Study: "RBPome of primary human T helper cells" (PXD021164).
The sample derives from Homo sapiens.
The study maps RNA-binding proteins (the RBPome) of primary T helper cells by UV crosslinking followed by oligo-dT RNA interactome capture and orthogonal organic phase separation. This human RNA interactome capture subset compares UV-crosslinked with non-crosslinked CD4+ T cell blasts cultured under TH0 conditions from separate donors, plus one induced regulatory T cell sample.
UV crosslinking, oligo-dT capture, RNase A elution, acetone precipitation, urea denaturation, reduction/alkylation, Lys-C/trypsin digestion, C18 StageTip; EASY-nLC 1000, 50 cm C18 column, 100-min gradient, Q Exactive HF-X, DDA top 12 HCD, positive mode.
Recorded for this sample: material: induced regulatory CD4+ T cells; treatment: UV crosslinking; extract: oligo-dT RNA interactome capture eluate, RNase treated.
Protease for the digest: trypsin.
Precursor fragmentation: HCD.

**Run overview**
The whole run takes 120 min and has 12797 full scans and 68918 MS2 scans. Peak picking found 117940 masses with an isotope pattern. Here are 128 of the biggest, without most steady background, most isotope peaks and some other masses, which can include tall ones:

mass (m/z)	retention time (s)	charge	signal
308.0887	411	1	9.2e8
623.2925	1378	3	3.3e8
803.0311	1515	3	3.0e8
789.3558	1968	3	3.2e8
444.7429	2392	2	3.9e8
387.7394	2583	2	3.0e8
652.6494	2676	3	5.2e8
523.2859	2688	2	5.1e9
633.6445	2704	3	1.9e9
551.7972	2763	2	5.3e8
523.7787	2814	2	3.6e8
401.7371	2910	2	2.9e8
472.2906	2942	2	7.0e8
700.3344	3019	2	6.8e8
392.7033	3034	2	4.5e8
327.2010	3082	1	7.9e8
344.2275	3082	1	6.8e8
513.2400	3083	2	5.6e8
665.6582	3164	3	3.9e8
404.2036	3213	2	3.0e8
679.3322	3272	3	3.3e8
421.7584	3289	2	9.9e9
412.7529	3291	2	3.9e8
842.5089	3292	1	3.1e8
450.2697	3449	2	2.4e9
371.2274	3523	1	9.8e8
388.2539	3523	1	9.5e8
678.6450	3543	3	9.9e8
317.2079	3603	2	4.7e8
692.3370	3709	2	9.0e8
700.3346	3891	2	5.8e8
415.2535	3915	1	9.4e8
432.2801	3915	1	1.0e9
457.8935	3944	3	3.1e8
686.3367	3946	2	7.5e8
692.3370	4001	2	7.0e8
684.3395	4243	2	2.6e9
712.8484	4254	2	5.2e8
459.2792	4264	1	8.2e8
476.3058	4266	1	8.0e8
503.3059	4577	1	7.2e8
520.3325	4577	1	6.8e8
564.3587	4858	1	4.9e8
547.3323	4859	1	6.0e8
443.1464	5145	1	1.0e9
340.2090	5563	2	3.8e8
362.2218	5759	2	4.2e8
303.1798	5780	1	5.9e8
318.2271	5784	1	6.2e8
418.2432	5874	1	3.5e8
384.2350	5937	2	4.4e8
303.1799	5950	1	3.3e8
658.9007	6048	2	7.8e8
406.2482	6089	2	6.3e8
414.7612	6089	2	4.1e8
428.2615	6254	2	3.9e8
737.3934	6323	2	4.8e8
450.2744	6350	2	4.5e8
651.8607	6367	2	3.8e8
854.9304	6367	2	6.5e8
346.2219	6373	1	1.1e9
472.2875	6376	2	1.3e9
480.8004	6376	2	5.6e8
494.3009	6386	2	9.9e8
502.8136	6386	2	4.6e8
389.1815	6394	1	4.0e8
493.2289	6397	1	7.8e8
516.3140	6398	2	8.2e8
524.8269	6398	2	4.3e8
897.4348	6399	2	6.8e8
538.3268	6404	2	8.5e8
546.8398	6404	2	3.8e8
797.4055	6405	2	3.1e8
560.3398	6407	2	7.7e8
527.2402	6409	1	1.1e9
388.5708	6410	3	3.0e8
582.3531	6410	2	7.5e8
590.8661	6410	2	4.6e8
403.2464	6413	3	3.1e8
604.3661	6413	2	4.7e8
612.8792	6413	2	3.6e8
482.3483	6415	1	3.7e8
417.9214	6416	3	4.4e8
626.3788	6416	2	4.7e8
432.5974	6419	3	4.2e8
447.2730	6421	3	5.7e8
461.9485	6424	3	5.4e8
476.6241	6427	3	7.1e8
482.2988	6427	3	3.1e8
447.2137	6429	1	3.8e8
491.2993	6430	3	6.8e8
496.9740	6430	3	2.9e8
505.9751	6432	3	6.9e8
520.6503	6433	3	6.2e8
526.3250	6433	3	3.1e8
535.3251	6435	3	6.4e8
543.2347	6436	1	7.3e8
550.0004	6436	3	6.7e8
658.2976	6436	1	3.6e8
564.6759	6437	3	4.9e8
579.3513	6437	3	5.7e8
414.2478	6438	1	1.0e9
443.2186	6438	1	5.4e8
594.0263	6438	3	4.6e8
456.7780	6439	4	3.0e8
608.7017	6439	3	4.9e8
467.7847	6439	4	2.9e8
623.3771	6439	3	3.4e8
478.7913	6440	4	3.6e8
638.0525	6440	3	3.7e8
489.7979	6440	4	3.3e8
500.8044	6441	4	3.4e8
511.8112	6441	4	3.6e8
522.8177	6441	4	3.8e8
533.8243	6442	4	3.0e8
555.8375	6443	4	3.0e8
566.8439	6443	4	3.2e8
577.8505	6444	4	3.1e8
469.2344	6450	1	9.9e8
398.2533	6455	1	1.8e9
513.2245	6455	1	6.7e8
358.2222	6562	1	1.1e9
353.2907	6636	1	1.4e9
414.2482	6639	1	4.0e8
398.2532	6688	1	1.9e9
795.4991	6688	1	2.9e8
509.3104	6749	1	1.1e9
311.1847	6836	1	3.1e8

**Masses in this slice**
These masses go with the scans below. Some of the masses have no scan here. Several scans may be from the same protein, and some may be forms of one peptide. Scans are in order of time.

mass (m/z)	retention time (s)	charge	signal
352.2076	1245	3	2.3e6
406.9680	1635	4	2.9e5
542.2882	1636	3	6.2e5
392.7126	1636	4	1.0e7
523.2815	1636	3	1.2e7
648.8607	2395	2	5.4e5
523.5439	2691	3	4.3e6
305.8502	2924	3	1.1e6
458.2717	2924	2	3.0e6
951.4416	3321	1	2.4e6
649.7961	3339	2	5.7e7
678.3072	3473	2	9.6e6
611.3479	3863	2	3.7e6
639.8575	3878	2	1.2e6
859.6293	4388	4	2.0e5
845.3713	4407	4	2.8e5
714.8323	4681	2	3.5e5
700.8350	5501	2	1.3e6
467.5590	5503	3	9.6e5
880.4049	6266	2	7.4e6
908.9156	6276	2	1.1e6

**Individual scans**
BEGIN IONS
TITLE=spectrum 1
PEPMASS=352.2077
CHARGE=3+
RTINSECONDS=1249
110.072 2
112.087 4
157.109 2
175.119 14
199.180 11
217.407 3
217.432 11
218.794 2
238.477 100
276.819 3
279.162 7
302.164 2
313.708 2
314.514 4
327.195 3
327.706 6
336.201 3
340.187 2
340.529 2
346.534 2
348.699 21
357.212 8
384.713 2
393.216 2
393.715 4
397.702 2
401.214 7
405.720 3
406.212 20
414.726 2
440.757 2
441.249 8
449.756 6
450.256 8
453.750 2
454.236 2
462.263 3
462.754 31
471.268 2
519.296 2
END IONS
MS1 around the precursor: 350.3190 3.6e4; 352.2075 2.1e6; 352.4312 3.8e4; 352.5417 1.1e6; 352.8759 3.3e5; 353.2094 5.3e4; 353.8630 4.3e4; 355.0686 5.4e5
Likeliest peptide: IIDRRPER
Confidence in the match: very high, 99%
Source protein: SERPINE1 mRNA-binding protein 1 (SERBP1, Q8NC51)
Explained peaks: 175.12 [y1] | 401.21 [y3] | 279.16 [y4^2+] | 357.21 [y5^2+] | 238.48 [y5^3+] | 414.73 [y6^2+] | 276.82 [y6^3+] | 471.27 [y7^2+] | 314.51 [y7^3+] | 327.71 [b5^2+] | 440.76 [b7^2+] | 157.11 [y1-H2O] | 348.70 [y5-NH3^2+] | 405.72 [y6-H2O^2+] | 406.21 [y6-NH3^2+] | 462.26 [y7-H2O^2+] | 462.75 [y7-NH3^2+] | 199.18 [a2] | 346.53 [parent-NH3^3+] | 112.09 [immonium R-NH3]

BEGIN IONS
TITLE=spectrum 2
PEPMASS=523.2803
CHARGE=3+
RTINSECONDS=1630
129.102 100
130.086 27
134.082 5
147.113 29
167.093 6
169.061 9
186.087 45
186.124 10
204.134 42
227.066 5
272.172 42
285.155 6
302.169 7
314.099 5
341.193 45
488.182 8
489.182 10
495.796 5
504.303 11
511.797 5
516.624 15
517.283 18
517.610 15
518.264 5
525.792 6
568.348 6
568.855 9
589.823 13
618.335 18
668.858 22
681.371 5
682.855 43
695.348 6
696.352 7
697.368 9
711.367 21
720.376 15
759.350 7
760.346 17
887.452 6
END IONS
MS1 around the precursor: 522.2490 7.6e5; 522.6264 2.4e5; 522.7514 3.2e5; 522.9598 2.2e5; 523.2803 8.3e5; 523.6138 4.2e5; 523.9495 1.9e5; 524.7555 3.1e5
Likeliest peptide: VGRRPDQQLQGEGK
Confidence in the match: high, 90%
Source protein: SERPINE1 mRNA-binding protein 1 (SERBP1, Q8NC51)
Explained peaks: 147.11 [y1] | 204.13 [y2] | 167.09 [y3^2+] | 887.45 [y8] | 341.19 [b6^2+] | 525.79 [b9^2+] | 589.82 [b10^2+] | 618.34 [b11^2+] | 682.86 [b12^2+] | 711.37 [b13^2+] | 130.09 [y1-NH3] | 186.12 [y2-H2O] | 697.37 [y12-H2O^2+] | 129.10 [a2] | 517.28 [parent-H2O^3+] | 517.61 [parent-NH3^3+] | 186.09 [int QG]

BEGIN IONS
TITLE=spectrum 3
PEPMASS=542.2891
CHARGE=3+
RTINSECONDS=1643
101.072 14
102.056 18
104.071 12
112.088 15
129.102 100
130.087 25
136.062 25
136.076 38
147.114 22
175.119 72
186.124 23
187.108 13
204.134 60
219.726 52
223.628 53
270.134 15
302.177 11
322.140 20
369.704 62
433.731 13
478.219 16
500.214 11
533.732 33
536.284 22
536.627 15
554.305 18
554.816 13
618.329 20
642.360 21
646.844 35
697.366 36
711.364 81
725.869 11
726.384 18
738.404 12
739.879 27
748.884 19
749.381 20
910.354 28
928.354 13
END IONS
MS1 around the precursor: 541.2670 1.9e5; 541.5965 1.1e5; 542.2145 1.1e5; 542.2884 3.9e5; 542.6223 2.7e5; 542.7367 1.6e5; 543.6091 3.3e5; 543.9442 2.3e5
Relative to scan 2, this peptide measures about 57.03 Da heavier. The peaks in common include scan 2's y1 and y2. Shifted by that mass, divided by the ion's charge: scan 2's b6^2+ to 369.70, b9^2+ to 554.31, b10^2+ to 618.33, b11^2+ to 646.84, b12^2+ to 711.36.
Likeliest peptide: [+57.0215]-VGRRPDQQLQGEGK
Confidence in the match: low, 55%
Not ruled out: VGRRPD[+57.0215]QQLQGEGK, very low, 10%; anything else, very low, 35%
Source protein: SERPINE1 mRNA-binding protein 1 (SERBP1, Q8NC51), if the peptide is right
Explained peaks (best match): 147.11 [y1] | 204.13 [y2] | 738.40 [b6] | 369.70 [b6^2+] | 433.73 [b7^2+] | 554.31 [b9^2+] | 618.33 [b10^2+] | 646.84 [b11^2+] | 711.36 [b12^2+] | 739.88 [b13^2+] | 130.09 [y1-NH3] | 187.11 [y2-NH3] | 697.37 [y12-H2O^2+] | 725.87 [y13-H2O^2+] | 726.38 [y13-NH3^2+] | 129.10 [a1] | 186.12 [a2] | 536.28 [parent-H2O^3+] | 101.07 [immonium Q] | 102.06 [immonium E] | 112.09 [immonium R-NH3]

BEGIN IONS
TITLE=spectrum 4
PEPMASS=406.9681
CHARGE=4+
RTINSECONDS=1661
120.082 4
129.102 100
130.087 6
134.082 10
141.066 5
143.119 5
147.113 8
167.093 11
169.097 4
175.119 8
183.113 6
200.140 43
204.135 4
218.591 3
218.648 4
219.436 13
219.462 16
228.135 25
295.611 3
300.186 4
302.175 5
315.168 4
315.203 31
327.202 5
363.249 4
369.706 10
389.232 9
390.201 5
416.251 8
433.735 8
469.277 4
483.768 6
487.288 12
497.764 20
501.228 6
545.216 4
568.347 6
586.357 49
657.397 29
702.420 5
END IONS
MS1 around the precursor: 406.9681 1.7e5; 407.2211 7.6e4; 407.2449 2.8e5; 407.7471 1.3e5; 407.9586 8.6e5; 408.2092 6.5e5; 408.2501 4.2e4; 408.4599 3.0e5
Relative to scan 2, this peptide measures about 57.02 Da heavier. The peaks in common include that scan's y1, y2 and y3^2+. Shifted by that mass, divided by the ion's charge: that scan's b6^2+ to 369.71.
Likeliest peptide: [+57.0215]-VGRRPDQQLQGEGK
Confidence in the match: low, 60%
Not ruled out: VGRRPD[+57.0215]QQLQGEGK, very low, 5%; anything else, very low, 35%
Source protein: SERPINE1 mRNA-binding protein 1 (SERBP1, Q8NC51), if the peptide is right
Explained peaks (best match): 147.11 [y1] | 204.14 [y2] | 167.09 [y3^2+] | 390.20 [y4] | 369.71 [b6^2+] | 433.74 [b7^2+] | 497.76 [b8^2+] | 130.09 [y1-NH3] | 315.17 [y3-H2O] | 501.23 [y5-NH3] | 129.10 [a1]

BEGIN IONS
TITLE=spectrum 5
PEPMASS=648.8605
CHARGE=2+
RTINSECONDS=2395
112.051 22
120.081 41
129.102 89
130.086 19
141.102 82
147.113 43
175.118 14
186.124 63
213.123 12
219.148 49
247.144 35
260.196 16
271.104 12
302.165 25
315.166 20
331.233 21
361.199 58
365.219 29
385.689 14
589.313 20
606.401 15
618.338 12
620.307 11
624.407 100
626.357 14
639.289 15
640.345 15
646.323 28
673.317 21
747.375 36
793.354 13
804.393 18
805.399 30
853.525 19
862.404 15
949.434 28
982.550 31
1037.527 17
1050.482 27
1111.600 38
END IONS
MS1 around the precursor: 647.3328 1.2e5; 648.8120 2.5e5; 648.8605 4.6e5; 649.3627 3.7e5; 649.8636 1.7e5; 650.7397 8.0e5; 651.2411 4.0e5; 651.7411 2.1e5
Likeliest peptide: [+57.0215]-KEETQPPVALK
Confidence in the match: moderate, 65%
Not ruled out: K[+57.0215]EETQPPVALK, very low, 20%
Source protein: SERPINE1 mRNA-binding protein 1 (SERBP1, Q8NC51)
Explained peaks (best match): 147.11 [y1] | 260.20 [y2] | 331.23 [y3] | 624.41 [y6] | 982.55 [y9] | 1111.60 [y10] | 186.12 [b1] | 315.17 [b2] | 673.32 [b5] | 385.69 [b6^2+] | 1037.53 [b9] | 129.10 [y1-H2O] | 130.09 [y1-NH3] | 640.35 [parent-NH3^2+] | 365.22 [int PPVA]

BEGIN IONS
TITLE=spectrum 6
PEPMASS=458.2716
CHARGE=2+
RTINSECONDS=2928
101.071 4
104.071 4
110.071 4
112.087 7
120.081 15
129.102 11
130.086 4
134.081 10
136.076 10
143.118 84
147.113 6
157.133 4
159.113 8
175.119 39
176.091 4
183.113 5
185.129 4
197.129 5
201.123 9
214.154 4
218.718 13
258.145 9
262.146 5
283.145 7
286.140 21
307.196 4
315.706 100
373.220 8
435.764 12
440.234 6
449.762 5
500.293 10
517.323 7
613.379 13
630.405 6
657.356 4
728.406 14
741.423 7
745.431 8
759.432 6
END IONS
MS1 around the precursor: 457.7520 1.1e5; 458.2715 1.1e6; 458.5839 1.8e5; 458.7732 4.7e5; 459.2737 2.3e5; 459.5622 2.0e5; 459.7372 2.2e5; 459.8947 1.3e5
Likeliest peptide: [+57.0215]-LDLSVRR
Confidence in the match: high, 85%
Not ruled out: anything else, very low, 15%
Source protein: Leucine-rich PPR motif-containing protein, mitochondrial (LRPPRC, P42704) (or a close relative)
Explained peaks: 175.12 [y1] | 517.32 [y4] | 630.41 [y5] | 315.71 [y5^2+] | 745.43 [y6] | 373.22 [y6^2+] | 286.14 [b2] | 741.42 [b6] | 500.29 [y4-NH3] | 613.38 [y5-NH3] | 307.20 [y5-NH3^2+] | 728.41 [y6-NH3] | 143.12 [a1] | 258.15 [a2] | 449.76 [parent-NH3^2+] | 183.11 [int LS-H2O] | 201.12 [int LS] | 112.09 [immonium R-NH3]

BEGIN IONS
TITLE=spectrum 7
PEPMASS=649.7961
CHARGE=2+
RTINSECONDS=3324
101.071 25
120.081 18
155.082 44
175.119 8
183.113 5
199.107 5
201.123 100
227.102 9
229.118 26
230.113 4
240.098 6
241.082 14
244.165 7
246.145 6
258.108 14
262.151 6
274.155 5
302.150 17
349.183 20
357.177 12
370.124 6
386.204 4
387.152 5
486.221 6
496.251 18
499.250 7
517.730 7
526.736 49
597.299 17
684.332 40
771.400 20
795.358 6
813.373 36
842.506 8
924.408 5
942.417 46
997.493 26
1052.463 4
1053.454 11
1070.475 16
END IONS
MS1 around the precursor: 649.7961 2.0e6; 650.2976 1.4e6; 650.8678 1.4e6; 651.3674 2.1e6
Likeliest peptide: DIQEESTFSSR
Confidence in the match: very high, 99%
Source protein: Leucine-rich PPR motif-containing protein, mitochondrial (LRPPRC, P42704)
Explained peaks: 175.12 [y1] | 262.15 [y2] | 349.18 [y3] | 496.25 [y4] | 597.30 [y5] | 684.33 [y6] | 813.37 [y7] | 942.42 [y8] | 1070.48 [y9] | 229.12 [b2] | 357.18 [b3] | 486.22 [b4] | 795.36 [y7-H2O] | 924.41 [y8-H2O] | 1052.46 [y9-H2O] | 1053.45 [y9-NH3] | 526.74 [y9-H2O^2+] | 201.12 [a2] | 230.11 [int QE-CO] | 240.10 [int QE-H2O] | 258.11 [int QE] | 387.15 [int QEE] | 101.07 [immonium Q] | 120.08 [immonium F]

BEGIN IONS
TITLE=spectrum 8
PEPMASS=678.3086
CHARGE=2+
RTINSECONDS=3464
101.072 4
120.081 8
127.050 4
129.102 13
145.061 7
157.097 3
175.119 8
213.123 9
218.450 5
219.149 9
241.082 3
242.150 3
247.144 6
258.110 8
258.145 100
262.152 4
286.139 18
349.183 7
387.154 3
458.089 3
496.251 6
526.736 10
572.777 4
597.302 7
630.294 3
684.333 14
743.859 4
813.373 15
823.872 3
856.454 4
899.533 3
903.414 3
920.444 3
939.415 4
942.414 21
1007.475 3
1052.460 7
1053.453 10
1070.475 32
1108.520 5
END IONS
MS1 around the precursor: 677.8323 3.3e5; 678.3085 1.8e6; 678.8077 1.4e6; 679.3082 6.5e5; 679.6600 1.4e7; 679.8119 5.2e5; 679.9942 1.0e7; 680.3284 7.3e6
Likeliest peptide: [+57.0215]-DIQEESTFSSR
Confidence in the match: low, 45%
Not ruled out: D[+57.0215]IQEESTFSSR, very low, 20%; anything else, very low, 35%
Source protein: Leucine-rich PPR motif-containing protein, mitochondrial (LRPPRC, P42704), if the peptide is right
Explained peaks (best match): 175.12 [y1] | 262.15 [y2] | 349.18 [y3] | 496.25 [y4] | 597.30 [y5] | 684.33 [y6] | 813.37 [y7] | 942.41 [y8] | 1070.48 [y9] | 286.14 [b2] | 1052.46 [y9-H2O] | 1053.45 [y9-NH3] | 526.74 [y9-H2O^2+] | 145.06 [a1] | 258.15 [a2] | 242.15 [int IQ] | 258.11 [int QE] | 387.15 [int QEE] | 101.07 [immonium Q] | 120.08 [immonium F]

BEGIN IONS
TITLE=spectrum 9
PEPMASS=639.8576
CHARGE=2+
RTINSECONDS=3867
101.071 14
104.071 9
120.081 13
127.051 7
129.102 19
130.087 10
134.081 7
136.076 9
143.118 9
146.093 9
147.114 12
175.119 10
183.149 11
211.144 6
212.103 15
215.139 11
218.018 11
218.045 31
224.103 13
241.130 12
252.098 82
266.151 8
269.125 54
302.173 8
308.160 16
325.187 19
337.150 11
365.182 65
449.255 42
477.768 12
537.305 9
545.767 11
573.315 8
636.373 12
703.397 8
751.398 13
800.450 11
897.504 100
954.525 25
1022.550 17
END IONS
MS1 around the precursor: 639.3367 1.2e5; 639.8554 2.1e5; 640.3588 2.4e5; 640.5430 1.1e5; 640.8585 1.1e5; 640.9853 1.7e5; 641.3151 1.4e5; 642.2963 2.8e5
Likeliest peptide: unknown

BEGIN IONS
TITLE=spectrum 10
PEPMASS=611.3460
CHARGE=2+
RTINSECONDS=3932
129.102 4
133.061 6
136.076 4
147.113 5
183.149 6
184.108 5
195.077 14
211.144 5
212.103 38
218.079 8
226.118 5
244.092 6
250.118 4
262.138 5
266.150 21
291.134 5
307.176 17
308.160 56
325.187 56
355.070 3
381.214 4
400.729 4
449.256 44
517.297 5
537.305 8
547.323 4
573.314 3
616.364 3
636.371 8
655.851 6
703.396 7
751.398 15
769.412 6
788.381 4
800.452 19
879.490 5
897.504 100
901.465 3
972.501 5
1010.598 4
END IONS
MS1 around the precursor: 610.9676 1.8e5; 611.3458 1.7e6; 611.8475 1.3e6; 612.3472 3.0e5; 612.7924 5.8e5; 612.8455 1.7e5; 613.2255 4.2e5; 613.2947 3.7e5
Likeliest peptide: NPLPPSVGVVDK
Confidence in the match: very high, 99%
Source protein: SERPINE1 mRNA-binding protein 1 (SERBP1, Q8NC51)
Explained peaks: 147.11 [y1] | 262.14 [y2] | 517.30 [y5] | 616.36 [y6] | 703.40 [y7] | 800.45 [y8] | 400.73 [y8^2+] | 897.50 [y9] | 449.26 [y9^2+] | 1010.60 [y10] | 212.10 [b2] | 325.19 [b3] | 129.10 [y1-H2O] | 879.49 [y9-H2O] | 195.08 [b2-NH3] | 307.18 [b3-H2O] | 308.16 [b3-NH3] | 184.11 [a2] | 183.15 [int PL-CO] | 211.14 [int PL] | 381.21 [int PPSV] | 537.31 [int PPSVGV]

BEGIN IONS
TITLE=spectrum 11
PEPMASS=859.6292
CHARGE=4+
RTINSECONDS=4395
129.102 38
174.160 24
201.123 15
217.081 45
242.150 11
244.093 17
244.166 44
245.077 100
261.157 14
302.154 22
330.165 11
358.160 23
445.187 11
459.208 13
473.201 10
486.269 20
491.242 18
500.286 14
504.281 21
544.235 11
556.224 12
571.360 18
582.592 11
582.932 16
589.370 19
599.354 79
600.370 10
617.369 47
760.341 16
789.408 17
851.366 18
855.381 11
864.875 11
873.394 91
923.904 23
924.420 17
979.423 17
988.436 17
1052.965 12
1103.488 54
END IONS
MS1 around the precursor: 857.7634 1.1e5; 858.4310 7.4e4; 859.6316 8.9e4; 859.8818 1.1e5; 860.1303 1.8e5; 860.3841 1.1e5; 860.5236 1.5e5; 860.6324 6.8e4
Likeliest peptide: DELTDLDQSNVTEETPEGEEH[+57.0215]HPVADTENK
Confidence in the match: very low, 15%
Not ruled out: DELTDLDQSNVTEETPEGEEHH[+57.0215]PVADTENK, very low, 15%; anything else, moderate, 70%
Source protein: a variant or close relative of SERPINE1 mRNA-binding protein 1 (SERBP1, Q8NC51), if the peptide is right
Explained peaks (best match): 261.16 [y2] | 491.24 [y4] | 760.34 [y13^2+] | 873.39 [y15^2+] | 582.59 [y15^3+] | 923.90 [y16^2+] | 988.44 [y17^2+] | 1052.97 [y18^2+] | 1103.49 [y19^2+] | 245.08 [b2] | 358.16 [b3] | 459.21 [b4] | 129.10 [y1-H2O] | 864.88 [y15-NH3^2+] | 979.42 [y17-H2O^2+] | 556.22 [b5-H2O] | 217.08 [a2] | 330.17 [a3] | 855.38 [parent-NH3^4+] | 201.12 [int VT] | 244.09 [int DQ]

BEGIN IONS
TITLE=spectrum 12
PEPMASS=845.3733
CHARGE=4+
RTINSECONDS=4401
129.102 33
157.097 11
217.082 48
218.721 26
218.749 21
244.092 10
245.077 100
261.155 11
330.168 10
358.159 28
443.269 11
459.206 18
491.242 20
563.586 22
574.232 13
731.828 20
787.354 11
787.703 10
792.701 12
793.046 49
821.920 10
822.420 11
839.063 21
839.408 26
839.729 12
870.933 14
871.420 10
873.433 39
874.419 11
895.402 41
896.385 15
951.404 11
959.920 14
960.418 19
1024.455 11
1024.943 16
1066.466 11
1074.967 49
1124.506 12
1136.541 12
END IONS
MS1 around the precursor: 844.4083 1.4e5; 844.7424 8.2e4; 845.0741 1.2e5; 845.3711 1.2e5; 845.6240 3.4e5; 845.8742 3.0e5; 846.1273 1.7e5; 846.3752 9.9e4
Likeliest peptide: DELTDLDQSNVTEETPEGEEHHPVADTENK
Confidence in the match: high, 90%
Source protein: a variant or close relative of SERPINE1 mRNA-binding protein 1 (SERBP1, Q8NC51)
Explained peaks: 261.16 [y2] | 491.24 [y4] | 873.43 [y8] | 731.83 [y13^2+] | 563.59 [y15^3+] | 895.40 [y16^2+] | 959.92 [y17^2+] | 1074.97 [y19^2+] | 1124.51 [y20^2+] | 245.08 [b2] | 358.16 [b3] | 459.21 [b4] | 574.23 [b5] | 129.10 [y1-H2O] | 951.40 [y17-NH3^2+] | 217.08 [a2] | 330.17 [a3] | 244.09 [int DQ] | 960.42 [y17^2+ M+1]

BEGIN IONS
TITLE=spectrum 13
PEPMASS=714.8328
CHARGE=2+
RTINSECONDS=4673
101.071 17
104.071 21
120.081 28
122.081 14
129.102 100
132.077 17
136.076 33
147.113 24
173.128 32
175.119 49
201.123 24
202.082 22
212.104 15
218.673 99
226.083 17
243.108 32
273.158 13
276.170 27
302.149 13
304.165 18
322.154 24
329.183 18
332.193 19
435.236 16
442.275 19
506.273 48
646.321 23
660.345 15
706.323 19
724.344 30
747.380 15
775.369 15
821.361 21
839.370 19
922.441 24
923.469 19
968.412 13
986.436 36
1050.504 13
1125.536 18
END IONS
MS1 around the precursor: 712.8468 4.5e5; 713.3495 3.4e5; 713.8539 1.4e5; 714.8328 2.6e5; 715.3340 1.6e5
Likeliest peptide: ISNQFDW[+31.9898]ALM[+15.9949]R
Confidence in the match: high, 90%
Source protein: Leucine-rich PPR motif-containing protein, mitochondrial (LRPPRC, P42704)
Explained peaks: 175.12 [y1] | 322.15 [y2] | 435.24 [y3] | 506.27 [y4] | 724.34 [y5] | 839.37 [y6] | 986.44 [y7] | 201.12 [b2] | 442.28 [y4-CH4SO] | 660.35 [y5-CH4SO] | 775.37 [y6-CH4SO] | 821.36 [y6-H2O] | 922.44 [y7-CH4SO] | 1050.50 [y8-CH4SO] | 173.13 [a2] | 706.32 [parent-NH3^2+] | 101.07 [immonium Q] | 120.08 [immonium F]

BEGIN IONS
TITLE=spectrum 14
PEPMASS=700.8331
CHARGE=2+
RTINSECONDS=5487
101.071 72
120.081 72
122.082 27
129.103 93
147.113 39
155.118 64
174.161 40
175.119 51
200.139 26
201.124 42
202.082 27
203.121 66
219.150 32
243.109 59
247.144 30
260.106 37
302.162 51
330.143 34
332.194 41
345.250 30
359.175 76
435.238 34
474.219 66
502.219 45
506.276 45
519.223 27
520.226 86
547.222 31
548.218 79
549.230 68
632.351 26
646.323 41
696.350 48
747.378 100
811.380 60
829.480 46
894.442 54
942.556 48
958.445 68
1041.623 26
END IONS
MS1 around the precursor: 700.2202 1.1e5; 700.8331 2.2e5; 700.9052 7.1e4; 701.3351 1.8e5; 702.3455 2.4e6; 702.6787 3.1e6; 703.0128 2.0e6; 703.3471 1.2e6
Compared with scan 13, this peptide measures about 28.00 Da lighter. Shared peaks include scan 13's b2, y1, y3 and y4. Moved by the same mass: scan 13's y5 to 696.35, y6 to 811.38, y7 to 958.45.
Likeliest peptide: ISNQFDW[+3.9949]ALM[+15.9949]R
Confidence in the match: high, 90%
Source protein: Leucine-rich PPR motif-containing protein, mitochondrial (LRPPRC, P42704)
Explained peaks: 175.12 [y1] | 435.24 [y3] | 506.28 [y4] | 696.35 [y5] | 811.38 [y6] | 958.45 [y7] | 201.12 [b2] | 632.35 [y5-CH4SO] | 747.38 [y6-CH4SO] | 894.44 [y7-CH4SO] | 330.14 [int SNQ] | 101.07 [immonium Q] | 120.08 [immonium F]

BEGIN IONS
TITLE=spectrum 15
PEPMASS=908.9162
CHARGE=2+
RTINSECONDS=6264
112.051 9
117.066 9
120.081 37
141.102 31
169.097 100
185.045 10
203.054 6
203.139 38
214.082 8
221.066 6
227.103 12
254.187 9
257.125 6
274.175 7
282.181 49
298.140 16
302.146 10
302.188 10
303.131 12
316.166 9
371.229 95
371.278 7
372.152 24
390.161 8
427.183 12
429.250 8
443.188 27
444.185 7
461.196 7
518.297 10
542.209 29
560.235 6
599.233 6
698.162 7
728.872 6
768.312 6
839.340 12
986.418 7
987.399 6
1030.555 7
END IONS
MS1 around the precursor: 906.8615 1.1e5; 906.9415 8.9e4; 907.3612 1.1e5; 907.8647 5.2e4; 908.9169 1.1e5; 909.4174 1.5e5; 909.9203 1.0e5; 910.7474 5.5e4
Likeliest peptide: [+57.0215]-SSASAPDVDDPEAFPALA
Confidence in the match: low, 40%
Not ruled out: anything else, low, 60%
Source protein: SERPINE1 mRNA-binding protein 1 (SERBP1, Q8NC51), if the peptide is right
Explained peaks: 203.14 [y2] | 274.18 [y3] | 371.23 [y4] | 518.30 [y5] | 303.13 [b3] | 390.16 [b4] | 461.20 [b5] | 214.08 [b2-H2O] | 372.15 [b4-H2O] | 443.19 [b5-H2O] | 117.07 [a1] | 141.10 [int AP-CO] | 169.10 [int AP] | 227.10 [int PE] | 282.18 [int PAL] | 298.14 [int PEA] | 316.17 [int AFP] | 427.18 [int PDVD] | 429.25 [int FPAL] | 542.21 [int PDVDD] | 120.08 [immonium F]

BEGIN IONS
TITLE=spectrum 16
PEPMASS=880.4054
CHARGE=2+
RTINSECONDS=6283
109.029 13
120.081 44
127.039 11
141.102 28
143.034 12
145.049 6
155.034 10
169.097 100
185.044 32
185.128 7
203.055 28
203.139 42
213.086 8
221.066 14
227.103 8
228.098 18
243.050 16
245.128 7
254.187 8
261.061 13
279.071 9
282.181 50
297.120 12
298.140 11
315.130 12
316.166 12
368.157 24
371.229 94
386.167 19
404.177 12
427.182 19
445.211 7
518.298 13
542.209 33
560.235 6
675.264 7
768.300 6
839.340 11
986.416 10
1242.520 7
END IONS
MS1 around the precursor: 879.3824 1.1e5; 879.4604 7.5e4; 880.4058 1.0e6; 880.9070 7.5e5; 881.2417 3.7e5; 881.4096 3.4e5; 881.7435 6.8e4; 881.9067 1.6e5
Likeliest peptide: SSASAPDVDDPEAFPALA
Confidence in the match: low, 60%
Not ruled out: anything else, low, 40%
Source protein: SERPINE1 mRNA-binding protein 1 (SERBP1, Q8NC51), if the peptide is right
Explained peaks: 203.14 [y2] | 371.23 [y4] | 518.30 [y5] | 404.18 [b5] | 1242.52 [b13] | 185.13 [y2-H2O] | 228.10 [b3-H2O] | 315.13 [b4-H2O] | 386.17 [b5-H2O] | 282.18 [int PAL] | 298.14 [int PEA] | 316.17 [int AFP] | 427.18 [int PDVD] | 445.21 [int PEAF] | 542.21 [int PDVDD] | 120.08 [immonium F]

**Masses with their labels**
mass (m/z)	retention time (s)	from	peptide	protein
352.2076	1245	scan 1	IIDRRPER	SERBP1
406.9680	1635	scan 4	[+57.0215]-VGRRPDQQLQGEGK (uncertain)	SERBP1, if the peptide is right
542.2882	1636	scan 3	[+57.0215]-VGRRPDQQLQGEGK (uncertain)	SERBP1, if the peptide is right
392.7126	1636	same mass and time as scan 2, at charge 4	VGRRPDQQLQGEGK	SERBP1
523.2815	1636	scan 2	VGRRPDQQLQGEGK	SERBP1
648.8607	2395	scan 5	[+57.0215]-KEETQPPVALK (site uncertain)	SERBP1
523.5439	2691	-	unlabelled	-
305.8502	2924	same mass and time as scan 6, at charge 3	[+57.0215]-LDLSVRR	LRPPRC (or a close relative)
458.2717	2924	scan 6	[+57.0215]-LDLSVRR	LRPPRC (or a close relative)
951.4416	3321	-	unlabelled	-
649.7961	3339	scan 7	DIQEESTFSSR	LRPPRC
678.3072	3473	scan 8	[+57.0215]-DIQEESTFSSR (only a guess)	LRPPRC, if the peptide is right
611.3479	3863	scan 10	NPLPPSVGVVDK	SERBP1
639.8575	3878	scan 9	unlabelled	-
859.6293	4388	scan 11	DELTDLDQSNVTEETPEGEEH[+57.0215]HPVADTENK (only a guess)	a variant or close relative of SERBP1, if the peptide is right
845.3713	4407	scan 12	DELTDLDQSNVTEETPEGEEHHPVADTENK	a variant or close relative of SERBP1
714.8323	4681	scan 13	ISNQFDW[+31.9898]ALM[+15.9949]R	LRPPRC
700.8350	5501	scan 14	ISNQFDW[+3.9949]ALM[+15.9949]R	LRPPRC
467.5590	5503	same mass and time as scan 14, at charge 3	ISNQFDW[+3.9949]ALM[+15.9949]R	LRPPRC
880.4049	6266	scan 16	SSASAPDVDDPEAFPALA (uncertain)	SERBP1, if the peptide is right
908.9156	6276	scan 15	[+57.0215]-SSASAPDVDDPEAFPALA (only a guess)	SERBP1, if the peptide is right

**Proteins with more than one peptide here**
- Scans 1, 2, 5, 10 and 12: 5 peptides of SERPINE1 mRNA-binding protein 1 (SERBP1, Q8NC51) or of its close relatives. Scans 3, 4, 11, 15 and 16 may belong here too.
- Scans 6, 7, 13 and 14: 3 peptides of Leucine-rich PPR motif-containing protein, mitochondrial (LRPPRC, P42704). These scans cover residues 67-77 and 79-96 of its 1394 residues. 1 of the peptides could also come from a close relative. Scan 8 may belong here too.